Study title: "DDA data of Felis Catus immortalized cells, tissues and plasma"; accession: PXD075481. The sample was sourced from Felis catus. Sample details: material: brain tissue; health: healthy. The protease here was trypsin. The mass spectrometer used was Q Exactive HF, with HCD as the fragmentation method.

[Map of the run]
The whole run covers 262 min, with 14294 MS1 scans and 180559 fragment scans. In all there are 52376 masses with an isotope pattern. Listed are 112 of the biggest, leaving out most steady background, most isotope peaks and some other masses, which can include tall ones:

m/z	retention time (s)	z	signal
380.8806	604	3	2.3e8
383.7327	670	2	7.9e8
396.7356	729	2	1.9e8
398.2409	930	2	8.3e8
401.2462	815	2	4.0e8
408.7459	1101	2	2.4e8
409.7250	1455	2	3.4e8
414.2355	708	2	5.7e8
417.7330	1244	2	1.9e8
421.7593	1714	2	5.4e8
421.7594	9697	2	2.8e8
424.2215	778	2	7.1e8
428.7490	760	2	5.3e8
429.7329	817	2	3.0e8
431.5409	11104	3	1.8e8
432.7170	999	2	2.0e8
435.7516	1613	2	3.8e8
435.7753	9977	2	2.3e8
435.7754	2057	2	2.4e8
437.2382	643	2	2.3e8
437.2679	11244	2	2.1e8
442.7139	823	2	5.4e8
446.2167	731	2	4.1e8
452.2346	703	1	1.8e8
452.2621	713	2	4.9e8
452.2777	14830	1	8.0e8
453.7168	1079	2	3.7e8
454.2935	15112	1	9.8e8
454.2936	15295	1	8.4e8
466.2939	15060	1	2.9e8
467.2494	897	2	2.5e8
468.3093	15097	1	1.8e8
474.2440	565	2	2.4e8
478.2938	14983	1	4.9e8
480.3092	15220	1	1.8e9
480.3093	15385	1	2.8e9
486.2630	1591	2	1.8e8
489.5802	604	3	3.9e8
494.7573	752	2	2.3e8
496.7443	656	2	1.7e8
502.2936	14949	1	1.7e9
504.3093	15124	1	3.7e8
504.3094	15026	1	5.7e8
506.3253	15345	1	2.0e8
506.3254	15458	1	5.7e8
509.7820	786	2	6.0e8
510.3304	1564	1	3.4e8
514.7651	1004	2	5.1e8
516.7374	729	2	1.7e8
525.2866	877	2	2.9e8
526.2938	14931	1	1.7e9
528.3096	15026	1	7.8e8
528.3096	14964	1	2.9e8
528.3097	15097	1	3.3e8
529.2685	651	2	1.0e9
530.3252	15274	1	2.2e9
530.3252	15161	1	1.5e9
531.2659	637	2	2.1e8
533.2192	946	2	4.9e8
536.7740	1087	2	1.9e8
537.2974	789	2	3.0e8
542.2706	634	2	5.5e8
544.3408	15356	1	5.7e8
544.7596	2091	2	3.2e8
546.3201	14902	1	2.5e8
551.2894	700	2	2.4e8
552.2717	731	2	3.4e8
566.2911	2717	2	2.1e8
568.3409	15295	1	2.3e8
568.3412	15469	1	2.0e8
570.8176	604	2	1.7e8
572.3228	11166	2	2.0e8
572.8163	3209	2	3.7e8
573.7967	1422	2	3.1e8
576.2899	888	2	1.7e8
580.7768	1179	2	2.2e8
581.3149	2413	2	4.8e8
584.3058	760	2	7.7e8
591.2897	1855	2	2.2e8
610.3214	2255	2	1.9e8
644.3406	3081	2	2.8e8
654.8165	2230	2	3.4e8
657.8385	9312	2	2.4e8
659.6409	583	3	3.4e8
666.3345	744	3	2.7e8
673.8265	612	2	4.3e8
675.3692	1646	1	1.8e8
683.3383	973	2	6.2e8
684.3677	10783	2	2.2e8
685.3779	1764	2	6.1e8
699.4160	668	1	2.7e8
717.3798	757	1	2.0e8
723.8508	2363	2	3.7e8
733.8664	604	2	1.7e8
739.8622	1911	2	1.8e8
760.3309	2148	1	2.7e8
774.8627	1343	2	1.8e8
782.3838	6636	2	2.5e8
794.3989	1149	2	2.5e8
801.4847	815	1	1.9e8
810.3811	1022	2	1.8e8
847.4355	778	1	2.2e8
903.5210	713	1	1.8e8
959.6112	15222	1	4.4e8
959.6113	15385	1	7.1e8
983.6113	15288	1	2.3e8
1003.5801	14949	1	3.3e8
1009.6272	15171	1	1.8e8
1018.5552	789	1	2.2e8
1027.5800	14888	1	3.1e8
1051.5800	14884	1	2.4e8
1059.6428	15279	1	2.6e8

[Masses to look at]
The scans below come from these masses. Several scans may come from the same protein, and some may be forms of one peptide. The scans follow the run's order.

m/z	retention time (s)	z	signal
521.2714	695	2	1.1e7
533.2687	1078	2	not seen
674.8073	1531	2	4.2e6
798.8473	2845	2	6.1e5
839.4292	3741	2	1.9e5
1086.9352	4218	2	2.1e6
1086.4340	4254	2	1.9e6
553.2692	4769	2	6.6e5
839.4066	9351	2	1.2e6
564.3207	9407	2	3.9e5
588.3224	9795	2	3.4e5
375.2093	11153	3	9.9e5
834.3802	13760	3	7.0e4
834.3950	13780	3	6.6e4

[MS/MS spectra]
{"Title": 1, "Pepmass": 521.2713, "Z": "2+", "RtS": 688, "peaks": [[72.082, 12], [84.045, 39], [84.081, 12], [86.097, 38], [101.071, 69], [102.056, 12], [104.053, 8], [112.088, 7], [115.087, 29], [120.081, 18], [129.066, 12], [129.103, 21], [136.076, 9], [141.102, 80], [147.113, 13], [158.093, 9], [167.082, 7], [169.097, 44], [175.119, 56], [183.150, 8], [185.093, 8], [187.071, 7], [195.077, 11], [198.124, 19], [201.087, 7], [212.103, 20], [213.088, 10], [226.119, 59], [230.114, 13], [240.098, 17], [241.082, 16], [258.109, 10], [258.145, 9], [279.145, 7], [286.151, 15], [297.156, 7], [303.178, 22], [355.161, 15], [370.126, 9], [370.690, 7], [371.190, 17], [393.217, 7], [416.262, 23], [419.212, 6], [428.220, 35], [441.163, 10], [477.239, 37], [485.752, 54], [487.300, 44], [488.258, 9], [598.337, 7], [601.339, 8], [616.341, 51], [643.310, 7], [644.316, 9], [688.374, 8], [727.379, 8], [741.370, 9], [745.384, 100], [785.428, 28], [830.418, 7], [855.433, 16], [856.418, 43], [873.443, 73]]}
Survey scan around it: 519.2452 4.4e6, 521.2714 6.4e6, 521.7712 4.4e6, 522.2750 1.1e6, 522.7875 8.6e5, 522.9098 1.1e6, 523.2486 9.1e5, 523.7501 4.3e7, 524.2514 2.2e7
Fragment annotation: y1 +R = 175.119; y2 +Q = 303.178; y3 +L = 416.262; y4 +A = 487.300; y5 +E = 616.341; y6 +E = 745.384; y7 +Q = 873.443; y8++ +P = 485.752; b2 +AP = 169.097; b3 +Q = 297.156; y1-NH3 = 158.093; y2-NH3 = 286.151; y5-H2O = 598.337; y6-H2O = 727.379; y7-H2O = 855.433; y7-NH3 = 856.418; y7-H2O++ = 428.220; y8-NH3++ = 477.239; b3-H2O = 279.145; a2 = 141.102; int PQ-CO = 198.124; int EA = 201.087; int PQ = 226.119; int QE-CO = 230.114; int QE-H2O = 240.098; int QE = 258.109; int PQE = 355.161; immonium E-H2O = 84.045; immonium L/I = 86.097; immonium Q = 101.071; immonium E = 102.056; immonium R-NH3 = 112.088
Best match: APQEEALQR (prob. 99%)

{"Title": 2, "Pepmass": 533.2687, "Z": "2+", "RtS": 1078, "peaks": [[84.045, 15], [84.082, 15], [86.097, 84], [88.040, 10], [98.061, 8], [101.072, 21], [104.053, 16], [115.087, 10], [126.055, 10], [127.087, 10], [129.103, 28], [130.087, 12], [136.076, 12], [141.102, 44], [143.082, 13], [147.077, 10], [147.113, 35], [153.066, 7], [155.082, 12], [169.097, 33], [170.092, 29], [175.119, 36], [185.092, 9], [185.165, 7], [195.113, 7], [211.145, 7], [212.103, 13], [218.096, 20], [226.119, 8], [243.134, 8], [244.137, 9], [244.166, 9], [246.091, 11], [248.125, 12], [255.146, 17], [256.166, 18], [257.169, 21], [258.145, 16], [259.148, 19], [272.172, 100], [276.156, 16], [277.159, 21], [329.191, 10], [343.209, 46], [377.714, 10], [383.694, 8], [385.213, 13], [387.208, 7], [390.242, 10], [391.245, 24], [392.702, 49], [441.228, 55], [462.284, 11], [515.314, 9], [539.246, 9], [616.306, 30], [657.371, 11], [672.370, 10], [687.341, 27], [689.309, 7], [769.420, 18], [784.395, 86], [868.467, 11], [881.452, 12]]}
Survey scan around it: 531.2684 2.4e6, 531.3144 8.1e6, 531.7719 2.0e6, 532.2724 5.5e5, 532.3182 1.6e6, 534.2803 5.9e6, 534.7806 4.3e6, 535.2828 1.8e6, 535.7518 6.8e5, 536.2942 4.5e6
Fragment annotation: y1 +R = 175.119; y2 +P = 272.172; y3 +A = 343.209; y6 +SAD = 616.306; y7 +A = 687.341; y8 +P = 784.395; y8++ = 392.702; y9 +P = 881.452; y9++ = 441.228; b2 +(ac)-AA = 185.092; y2-NH3 = 255.146; y8-H2O++ = 383.694; int PPASAD = 539.246; immonium D = 88.040
Best match: (ac)-AAPPASADAPR (prob. 99%)

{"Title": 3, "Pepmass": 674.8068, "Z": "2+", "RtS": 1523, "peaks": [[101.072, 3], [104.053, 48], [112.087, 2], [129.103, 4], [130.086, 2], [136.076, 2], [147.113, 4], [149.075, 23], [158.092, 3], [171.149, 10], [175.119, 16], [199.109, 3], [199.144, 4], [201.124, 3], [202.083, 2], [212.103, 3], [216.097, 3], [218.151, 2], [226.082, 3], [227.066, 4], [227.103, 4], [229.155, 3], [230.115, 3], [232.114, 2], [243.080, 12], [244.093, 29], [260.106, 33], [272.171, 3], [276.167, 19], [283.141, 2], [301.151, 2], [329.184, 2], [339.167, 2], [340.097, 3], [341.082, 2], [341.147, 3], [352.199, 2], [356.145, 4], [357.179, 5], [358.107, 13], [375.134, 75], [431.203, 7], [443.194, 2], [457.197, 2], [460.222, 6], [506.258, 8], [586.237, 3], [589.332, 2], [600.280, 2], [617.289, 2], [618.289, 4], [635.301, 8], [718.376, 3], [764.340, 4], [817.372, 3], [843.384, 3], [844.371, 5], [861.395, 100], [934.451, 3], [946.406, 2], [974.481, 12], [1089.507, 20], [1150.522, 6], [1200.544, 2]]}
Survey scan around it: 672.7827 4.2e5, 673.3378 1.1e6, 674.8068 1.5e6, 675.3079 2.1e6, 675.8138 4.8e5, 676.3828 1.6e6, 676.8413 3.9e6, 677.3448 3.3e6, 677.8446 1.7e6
Fragment annotation: y1 +R = 175.119; y2 +T = 276.167; y4 +TE = 506.258; y5 +E = 635.301; y6 +E = 764.340; y7 +P = 861.395; y7++ = 431.203; y8 +I = 974.481; y9 +D = 1089.507; b2 +MQ = 260.106; b3 +D = 375.134; y1-NH3 = 158.092; y5-H2O = 617.289; y7-H2O = 843.384; y7-NH3 = 844.371; y10-NH3 = 1200.544; y10-H2O++ = 600.280; b2-NH3 = 243.080; b3-NH3 = 358.107; a2 = 232.114; int PE-CO = 199.109; int QD-CO = 216.097; int PE = 227.103; int QD = 244.093; int PEE = 356.145; int QDI = 357.179; int PEET = 457.197; int PEETE = 586.237; immonium Q = 101.072; immonium M = 104.053; immonium R-NH3 = 112.087
Best match: MQDIPEETETR (prob. 99%)

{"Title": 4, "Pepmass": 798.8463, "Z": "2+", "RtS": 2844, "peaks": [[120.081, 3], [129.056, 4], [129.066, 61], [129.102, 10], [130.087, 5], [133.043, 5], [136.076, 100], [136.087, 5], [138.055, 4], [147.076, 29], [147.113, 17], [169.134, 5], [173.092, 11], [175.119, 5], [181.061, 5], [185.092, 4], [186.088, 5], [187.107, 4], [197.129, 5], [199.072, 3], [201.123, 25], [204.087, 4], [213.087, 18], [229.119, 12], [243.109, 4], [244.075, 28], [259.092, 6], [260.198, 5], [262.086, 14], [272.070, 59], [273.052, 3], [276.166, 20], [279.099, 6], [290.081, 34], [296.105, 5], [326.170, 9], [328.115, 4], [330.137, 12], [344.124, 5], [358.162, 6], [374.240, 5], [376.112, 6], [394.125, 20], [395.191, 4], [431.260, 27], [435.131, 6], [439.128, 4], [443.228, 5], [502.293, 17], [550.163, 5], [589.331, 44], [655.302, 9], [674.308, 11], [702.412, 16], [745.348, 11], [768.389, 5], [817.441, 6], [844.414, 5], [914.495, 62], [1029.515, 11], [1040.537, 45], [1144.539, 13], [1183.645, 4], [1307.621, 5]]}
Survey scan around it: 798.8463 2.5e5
Fragment annotation: y1 +K = 147.113; y2 +I = 260.198; y3 +N = 374.240; y4 +G = 431.260; y5 +A = 502.293; y6 +S = 589.331; y7 +I = 702.412; y8 +D = 817.441; y9 +P = 914.495; y10 +D = 1029.515; y11 +D = 1144.539; y12 +Y = 1307.621; b2 +EC(cam) = 290.081; y1-H2O = 129.102; y1-NH3 = 130.087; b2-H2O = 272.070; b3-H2O = 435.131; b4-H2O = 550.163; a2 = 262.086; int AG = 129.066; int DP-CO = 185.092; int IS = 201.123; int DP = 213.087; int AGN = 243.109; int YD = 279.099; int PDI = 326.170; int DDP = 328.115; int YDD = 394.125; int C(cam)YD = 439.128; immonium C(cam) = 133.043; immonium Y = 136.076
Best match: EC(cam)YDDPDISAGNIK (prob. 99%)
Further peaks fit a co-eluting peptide: DLEEAPVVAGPEDTR [z=2] - y1 = 175.119; b2 = 229.119; y2 = 276.166; b3 = 358.162; y6 = 674.308; y7 = 745.348; y8 = 844.414; y10 = 1040.537

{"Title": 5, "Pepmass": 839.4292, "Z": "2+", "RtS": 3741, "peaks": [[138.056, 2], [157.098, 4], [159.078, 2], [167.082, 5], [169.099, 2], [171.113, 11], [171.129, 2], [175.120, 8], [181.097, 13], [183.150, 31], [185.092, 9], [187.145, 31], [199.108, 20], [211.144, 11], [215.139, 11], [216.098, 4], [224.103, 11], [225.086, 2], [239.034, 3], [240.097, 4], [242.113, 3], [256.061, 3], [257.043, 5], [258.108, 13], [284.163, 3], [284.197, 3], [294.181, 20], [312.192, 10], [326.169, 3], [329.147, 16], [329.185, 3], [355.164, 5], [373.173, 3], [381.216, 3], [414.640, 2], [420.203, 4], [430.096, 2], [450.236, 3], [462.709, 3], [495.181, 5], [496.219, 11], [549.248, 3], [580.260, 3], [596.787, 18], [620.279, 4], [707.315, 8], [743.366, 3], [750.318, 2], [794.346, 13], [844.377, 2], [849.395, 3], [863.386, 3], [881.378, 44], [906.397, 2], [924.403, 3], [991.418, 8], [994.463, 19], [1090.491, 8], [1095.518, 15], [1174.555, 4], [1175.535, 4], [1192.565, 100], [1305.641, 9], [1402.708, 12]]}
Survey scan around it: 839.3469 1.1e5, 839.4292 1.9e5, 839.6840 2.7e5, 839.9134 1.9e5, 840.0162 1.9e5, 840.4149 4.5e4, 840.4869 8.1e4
Fragment annotation: y1 +R = 175.120; y3 +NM = 420.203; y4 +E = 549.248; y5 +A = 620.279; y6 +S = 707.315; y7 +S = 794.346; y8 +S = 881.378; y9 +I = 994.463; y10 +T = 1095.518; y11 +P = 1192.565; y11++ = 596.787; y12 +L = 1305.641; y13 +P = 1402.708; b4 = 373.173; y11-H2O = 1174.555; y11-NH3 = 1175.535; y14-H2O++ = 743.366; b3-H2O = 258.108; b4-H2O = 355.164; int SA = 159.078; int TP-CO = 171.113; int TP-H2O = 181.097; int PL-CO = 183.150; int TI-CO = 187.145; int TP = 199.108; int PL = 211.144; int TI = 215.139; int TPL-H2O = 294.181; int TPL = 312.192
Best match: SSTPLPTISSSAENMR (prob. 90%)

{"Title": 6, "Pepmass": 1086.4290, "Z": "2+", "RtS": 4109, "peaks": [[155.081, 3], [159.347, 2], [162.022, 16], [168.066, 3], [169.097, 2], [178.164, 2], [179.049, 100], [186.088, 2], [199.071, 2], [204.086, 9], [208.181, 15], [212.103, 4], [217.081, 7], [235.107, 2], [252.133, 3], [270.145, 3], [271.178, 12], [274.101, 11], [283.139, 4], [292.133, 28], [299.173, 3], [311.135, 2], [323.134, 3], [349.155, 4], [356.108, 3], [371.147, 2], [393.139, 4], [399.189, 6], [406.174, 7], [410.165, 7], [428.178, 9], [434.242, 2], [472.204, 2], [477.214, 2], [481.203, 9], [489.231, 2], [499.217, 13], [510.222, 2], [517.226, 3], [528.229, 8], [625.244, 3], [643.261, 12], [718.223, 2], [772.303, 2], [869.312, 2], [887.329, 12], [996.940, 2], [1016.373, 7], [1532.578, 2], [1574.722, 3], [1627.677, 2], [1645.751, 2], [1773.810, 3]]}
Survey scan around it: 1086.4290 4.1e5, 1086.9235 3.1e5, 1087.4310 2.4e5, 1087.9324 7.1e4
Fragment annotation: y1 +C(cam) = 179.049; y2 +L = 292.133; y3 +G = 349.155; y4 +G = 406.174; y5 +A = 477.214; b2 +SE = 217.081; b3 +G = 274.101; b6 +ATA = 517.226; b15 = 1532.578; b2-H2O = 199.071; b5-H2O = 428.178; b6-H2O = 499.217; a6 = 489.231; int AP = 169.097; int AGG = 186.088; int YA = 235.107; int TAP-H2O = 252.133; int TAP = 270.145; int AGGL = 299.173; int PATE = 399.189; int PATEE = 528.229; int PATEED = 643.261
Best match: SEGATAPATEEDEDEYAGGLC(cam) (prob. 90%)

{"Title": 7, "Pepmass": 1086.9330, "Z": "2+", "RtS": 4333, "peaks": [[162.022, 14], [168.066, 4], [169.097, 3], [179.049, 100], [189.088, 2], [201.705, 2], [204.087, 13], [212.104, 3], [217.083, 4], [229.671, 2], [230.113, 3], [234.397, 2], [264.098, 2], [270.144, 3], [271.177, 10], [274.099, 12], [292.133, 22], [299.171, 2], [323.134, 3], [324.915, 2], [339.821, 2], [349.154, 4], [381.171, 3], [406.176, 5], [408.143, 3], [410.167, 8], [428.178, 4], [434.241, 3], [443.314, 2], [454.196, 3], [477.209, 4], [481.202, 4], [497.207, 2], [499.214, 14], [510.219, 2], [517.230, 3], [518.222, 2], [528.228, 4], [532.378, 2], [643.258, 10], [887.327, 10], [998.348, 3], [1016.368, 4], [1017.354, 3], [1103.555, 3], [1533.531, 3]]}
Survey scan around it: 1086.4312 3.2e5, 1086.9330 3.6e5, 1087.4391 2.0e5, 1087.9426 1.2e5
Fragment annotation: y1 +C(cam) = 179.049; y2 +L = 292.133; y3 +G = 349.154; y4 +G = 406.176; y5 +A = 477.209; b2 +SE = 217.083; b3 +G = 274.099; b6 +ATA = 517.230; b5-H2O = 428.178; b6-H2O = 499.214; a2 = 189.088; int AP = 169.097; int GAT-H2O = 212.104; int GAT = 230.113; int TAP = 270.144; int AGGL = 299.171; int DEY = 408.143; int PATEE = 528.228; int PATEED = 643.258
Best match: SEGATAPATEEDEDEYAGGLC(cam) selected as M+1 (prob. 90%)

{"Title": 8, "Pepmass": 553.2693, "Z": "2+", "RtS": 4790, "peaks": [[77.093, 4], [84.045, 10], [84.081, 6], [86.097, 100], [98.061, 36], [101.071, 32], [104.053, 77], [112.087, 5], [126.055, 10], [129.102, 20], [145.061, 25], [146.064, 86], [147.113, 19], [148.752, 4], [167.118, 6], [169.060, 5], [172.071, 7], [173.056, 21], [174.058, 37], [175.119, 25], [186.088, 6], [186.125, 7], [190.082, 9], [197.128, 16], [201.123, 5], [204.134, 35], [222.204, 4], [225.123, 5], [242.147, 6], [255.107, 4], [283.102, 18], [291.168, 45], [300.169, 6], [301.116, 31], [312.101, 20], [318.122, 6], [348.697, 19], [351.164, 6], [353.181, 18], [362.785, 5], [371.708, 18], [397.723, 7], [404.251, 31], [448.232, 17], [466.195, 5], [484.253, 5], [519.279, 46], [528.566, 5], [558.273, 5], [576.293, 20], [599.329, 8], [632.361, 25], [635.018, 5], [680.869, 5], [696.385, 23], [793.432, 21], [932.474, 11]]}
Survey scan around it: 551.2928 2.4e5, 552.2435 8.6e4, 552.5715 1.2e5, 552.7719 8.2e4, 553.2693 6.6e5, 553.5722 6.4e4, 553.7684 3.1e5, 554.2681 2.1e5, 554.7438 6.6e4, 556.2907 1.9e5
Fragment annotation: no assignments
Best match: unassigned

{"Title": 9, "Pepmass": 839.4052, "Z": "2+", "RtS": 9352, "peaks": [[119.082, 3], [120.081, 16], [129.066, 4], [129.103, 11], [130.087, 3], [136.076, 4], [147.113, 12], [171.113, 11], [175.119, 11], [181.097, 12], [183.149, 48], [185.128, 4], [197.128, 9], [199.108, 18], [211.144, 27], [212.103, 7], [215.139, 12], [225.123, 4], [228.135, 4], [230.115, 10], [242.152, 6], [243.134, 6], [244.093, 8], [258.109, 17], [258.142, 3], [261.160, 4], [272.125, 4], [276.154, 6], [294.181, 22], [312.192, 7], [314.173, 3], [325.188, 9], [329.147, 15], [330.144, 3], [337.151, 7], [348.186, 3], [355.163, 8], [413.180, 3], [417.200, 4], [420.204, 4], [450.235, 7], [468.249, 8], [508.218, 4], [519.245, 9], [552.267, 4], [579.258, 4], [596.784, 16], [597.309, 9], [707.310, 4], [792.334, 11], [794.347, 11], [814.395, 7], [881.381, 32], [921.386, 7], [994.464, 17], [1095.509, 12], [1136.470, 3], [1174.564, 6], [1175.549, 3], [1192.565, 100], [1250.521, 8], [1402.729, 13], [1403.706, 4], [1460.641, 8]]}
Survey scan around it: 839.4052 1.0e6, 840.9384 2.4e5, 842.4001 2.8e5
Same precursor as scan 5, but 94 min later. The peaks in common include scan 5's y3, y6, y7, y8, y9, y10, y11 and y11++.
Fragment annotation: y1 +R = 175.119; y3 +NM = 420.204; y6 +SAE = 707.310; y7 +S = 794.347; y8 +S = 881.381; y9 +I = 994.464; y10 +T = 1095.509; y11 +P = 1192.565; y11++ = 596.784; y11-H2O = 1174.564; y11-NH3 = 1175.549; b3-H2O = 258.109; b4-H2O = 355.163; b5-H2O = 468.249; int TPL-H2O = 294.181; int TPL = 312.192
Best match: SSTPLPTISSSAENMR (prob. 99%)

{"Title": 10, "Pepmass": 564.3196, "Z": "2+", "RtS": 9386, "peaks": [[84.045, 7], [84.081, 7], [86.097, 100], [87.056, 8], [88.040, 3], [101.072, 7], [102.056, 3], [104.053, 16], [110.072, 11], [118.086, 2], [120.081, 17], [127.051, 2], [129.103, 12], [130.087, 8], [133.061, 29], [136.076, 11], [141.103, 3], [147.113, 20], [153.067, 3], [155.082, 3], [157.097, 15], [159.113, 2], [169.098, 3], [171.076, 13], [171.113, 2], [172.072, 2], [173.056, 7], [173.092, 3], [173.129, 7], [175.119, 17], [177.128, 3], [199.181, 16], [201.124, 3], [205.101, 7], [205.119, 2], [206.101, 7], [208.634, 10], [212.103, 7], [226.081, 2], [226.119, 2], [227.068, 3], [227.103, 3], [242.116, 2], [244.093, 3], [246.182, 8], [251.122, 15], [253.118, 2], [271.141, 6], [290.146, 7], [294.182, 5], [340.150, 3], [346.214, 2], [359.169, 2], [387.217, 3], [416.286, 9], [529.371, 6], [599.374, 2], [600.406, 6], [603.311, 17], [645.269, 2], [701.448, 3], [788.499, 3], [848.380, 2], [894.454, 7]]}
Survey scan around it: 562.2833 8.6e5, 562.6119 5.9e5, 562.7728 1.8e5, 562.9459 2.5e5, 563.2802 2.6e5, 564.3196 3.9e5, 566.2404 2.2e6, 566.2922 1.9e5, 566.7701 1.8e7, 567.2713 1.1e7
Fragment annotation: y1 +K = 147.113; y2 +V = 246.182; y4 +GL = 416.286; y5 +L = 529.371; y6 +A = 600.406; y7 +T = 701.448; y8 +S = 788.499; b2 +(pyro)-QD = 227.068; b3 +L = 340.150; y1-H2O = 129.103; y1-NH3 = 130.087; a1 = 84.045; immonium K-NH3 = 84.081; immonium L/I = 86.097; immonium D = 88.040; immonium Q = 101.072
Best match: (pyro)-QDLSTALGLVK (prob. 99%)

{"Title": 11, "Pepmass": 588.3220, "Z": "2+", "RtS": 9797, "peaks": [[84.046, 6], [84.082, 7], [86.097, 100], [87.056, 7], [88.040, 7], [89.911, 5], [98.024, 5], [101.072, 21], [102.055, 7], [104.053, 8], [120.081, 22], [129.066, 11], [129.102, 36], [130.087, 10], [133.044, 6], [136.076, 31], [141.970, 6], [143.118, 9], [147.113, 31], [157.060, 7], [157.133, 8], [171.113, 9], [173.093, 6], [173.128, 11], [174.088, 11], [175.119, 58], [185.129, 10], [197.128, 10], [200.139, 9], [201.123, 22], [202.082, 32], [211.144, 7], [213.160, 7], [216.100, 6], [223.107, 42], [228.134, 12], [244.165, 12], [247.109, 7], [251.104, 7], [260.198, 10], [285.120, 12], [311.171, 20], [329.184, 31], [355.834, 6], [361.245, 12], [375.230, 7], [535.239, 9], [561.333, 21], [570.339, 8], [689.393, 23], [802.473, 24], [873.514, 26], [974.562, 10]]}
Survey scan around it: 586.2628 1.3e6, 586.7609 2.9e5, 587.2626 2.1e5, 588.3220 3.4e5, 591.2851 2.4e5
Fragment annotation: y1 +R = 175.119; y3 +SL = 375.230; y5 +SV = 561.333; y6 +Q = 689.393; y7 +L = 802.473; y8 +A = 873.514; y9 +T = 974.562; b2 +NS = 202.082; b3-H2O = 285.120; a1 = 87.056; a2 = 174.088; immonium Q-NH3 = 84.046; immonium L/I = 86.097; immonium Q = 101.072
Best match: NSTALQSVSLR (prob. 98%)

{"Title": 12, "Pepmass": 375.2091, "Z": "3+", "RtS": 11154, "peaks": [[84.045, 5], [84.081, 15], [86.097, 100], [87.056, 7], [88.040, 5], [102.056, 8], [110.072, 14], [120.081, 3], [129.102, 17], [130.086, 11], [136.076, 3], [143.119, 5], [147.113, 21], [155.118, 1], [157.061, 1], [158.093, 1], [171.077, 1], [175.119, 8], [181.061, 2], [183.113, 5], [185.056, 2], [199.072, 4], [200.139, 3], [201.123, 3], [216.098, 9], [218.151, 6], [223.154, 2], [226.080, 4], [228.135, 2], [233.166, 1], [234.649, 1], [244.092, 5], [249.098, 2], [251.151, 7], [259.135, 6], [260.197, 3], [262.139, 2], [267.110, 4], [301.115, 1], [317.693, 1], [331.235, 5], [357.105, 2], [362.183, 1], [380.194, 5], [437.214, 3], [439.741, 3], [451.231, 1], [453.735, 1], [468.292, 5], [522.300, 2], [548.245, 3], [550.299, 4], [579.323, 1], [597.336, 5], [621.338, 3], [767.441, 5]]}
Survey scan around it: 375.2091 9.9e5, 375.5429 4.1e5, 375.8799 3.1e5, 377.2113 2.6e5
Fragment annotation: y1 +K = 147.113; y2 +A = 218.151; y3 +L = 331.235; y4 +H = 468.292; y4++ = 234.649; y5 +E = 597.336; y7 +GL = 767.441; b2 +IN = 228.135; b8++ = 453.735; y1-H2O = 129.102; y1-NH3 = 130.086; y2-NH3 = 201.123; y5-H2O = 579.323; y8-H2O++ = 439.741; a2 = 200.139; int NE-CO = 216.098; int HL-CO = 223.154; int NE-H2O = 226.080; int NE = 244.092; int EH-H2O = 249.098; int HL = 251.151; int EH = 267.110; int NEG = 301.115; int LEH-H2O = 362.183; int LEH = 380.194; int GLEH = 437.214; int EHLA = 451.231; immonium E-H2O = 84.045; immonium K-NH3 = 84.081; immonium L/I = 86.097; immonium N = 87.056; immonium E = 102.056; immonium H = 110.072
Best match: INEGLEHLAK (prob. 99%)

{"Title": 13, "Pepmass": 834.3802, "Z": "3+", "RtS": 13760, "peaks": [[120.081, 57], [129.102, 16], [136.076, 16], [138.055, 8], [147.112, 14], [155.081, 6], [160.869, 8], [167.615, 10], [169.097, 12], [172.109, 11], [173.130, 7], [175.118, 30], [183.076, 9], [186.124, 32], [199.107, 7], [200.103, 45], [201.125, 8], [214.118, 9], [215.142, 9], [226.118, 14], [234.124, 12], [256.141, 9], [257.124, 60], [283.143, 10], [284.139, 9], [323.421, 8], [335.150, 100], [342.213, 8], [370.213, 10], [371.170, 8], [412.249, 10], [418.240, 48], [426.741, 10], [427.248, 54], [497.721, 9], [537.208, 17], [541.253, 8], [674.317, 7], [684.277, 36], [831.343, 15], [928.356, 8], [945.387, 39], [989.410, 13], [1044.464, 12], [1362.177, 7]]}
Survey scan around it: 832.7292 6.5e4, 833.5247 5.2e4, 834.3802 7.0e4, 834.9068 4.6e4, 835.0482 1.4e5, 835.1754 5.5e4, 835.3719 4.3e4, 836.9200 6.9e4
Fragment annotation: y1 +R = 175.118; y2 +C(cam) = 335.150; y4 +SD = 537.208; y5 +F = 684.277; y6 +F = 831.343; y7 +N = 945.387; y8 +V = 1044.464; b2 +AQ = 200.103; b3 +G = 257.124; b4 +L = 370.213; y7-NH3 = 928.356; b2-NH3 = 183.076; a2 = 172.109; a4 = 342.213; int VN-CO = 186.124; int VN = 214.118; int PW = 284.139; int PWS = 371.170; immonium F = 120.081
Best match: AQGLPWSC(cam)TIEDVVNFFSDC(cam)R (prob. 99%)

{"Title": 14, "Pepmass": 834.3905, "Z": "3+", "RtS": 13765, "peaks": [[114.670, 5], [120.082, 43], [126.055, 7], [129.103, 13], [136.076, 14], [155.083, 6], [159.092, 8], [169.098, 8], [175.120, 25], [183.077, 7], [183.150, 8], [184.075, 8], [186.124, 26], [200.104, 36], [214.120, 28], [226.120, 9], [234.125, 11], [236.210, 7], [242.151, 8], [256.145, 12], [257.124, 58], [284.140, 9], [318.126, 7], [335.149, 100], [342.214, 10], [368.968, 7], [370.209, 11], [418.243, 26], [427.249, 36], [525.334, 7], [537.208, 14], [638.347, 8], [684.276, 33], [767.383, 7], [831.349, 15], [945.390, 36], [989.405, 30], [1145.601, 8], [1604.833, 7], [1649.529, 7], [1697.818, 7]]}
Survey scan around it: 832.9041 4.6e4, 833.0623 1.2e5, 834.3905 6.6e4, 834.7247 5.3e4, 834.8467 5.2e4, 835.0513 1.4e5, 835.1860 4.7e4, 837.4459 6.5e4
Same precursor as scan 13 and at about the same time. The peaks in common include that scan's b3, b4, y1, y2, y4, y5, y6 and y7.
Fragment annotation: y1 +R = 175.120; y2 +C(cam) = 335.149; y4 +SD = 537.208; y5 +F = 684.276; y6 +F = 831.349; y7 +N = 945.390; b2 +AQ = 200.104; b3 +G = 257.124; b4 +L = 370.209; y2-NH3 = 318.126; b2-NH3 = 183.077; a4 = 342.214; int VN-CO = 186.124; int VN = 214.120; int PW-CO = 256.145; int PW = 284.140; immonium F = 120.082; immonium W = 159.092
Best match: AQGLPWSC(cam)TIEDVVNFFSDC(cam)R (prob. 90%)

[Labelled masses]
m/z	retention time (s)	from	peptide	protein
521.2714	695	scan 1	APQEEALQR	ARHGEF2
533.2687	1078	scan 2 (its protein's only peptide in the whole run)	(ac)-AAPPASADAPR	UCKL1 (rests on one peptide)
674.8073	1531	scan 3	MQDIPEETETR	ARHGEF2
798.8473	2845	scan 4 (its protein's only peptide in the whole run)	EC(cam)YDDPDISAGNIK	CYLD (rests on one peptide)
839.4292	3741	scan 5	SSTPLPTISSSAENMR	TMPO
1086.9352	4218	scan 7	SEGATAPATEEDEDEYAGGLC(cam) selected as M+1	NAPG
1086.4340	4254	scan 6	SEGATAPATEEDEDEYAGGLC(cam)	NAPG
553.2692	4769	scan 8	no label	-
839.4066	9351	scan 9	SSTPLPTISSSAENMR	TMPO
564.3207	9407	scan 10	(pyro)-QDLSTALGLVK	ARHGEF2
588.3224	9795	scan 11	NSTALQSVSLR	ARHGEF2
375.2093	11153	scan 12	INEGLEHLAK	NAPG
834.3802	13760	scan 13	AQGLPWSC(cam)TIEDVVNFFSDC(cam)R	GRSF1
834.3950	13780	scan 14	AQGLPWSC(cam)TIEDVVNFFSDC(cam)R	GRSF1

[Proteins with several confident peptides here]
- Scans 1, 3, 10 and 11: 4 peptides of Rho guanine nucleotide exchange factor 2 (ARHGEF2, A0ABI7XCH7). These scans cover residues 296-306, 609-619, 928-936 and 1162-1172 of its 1181 residues.
- Scans 6, 7 and 12: 2 peptides of Gamma-soluble NSF attachment protein (NAPG, A0ABI7W8V1). These scans cover residues 6-15 and 291-311 of its 311 residues.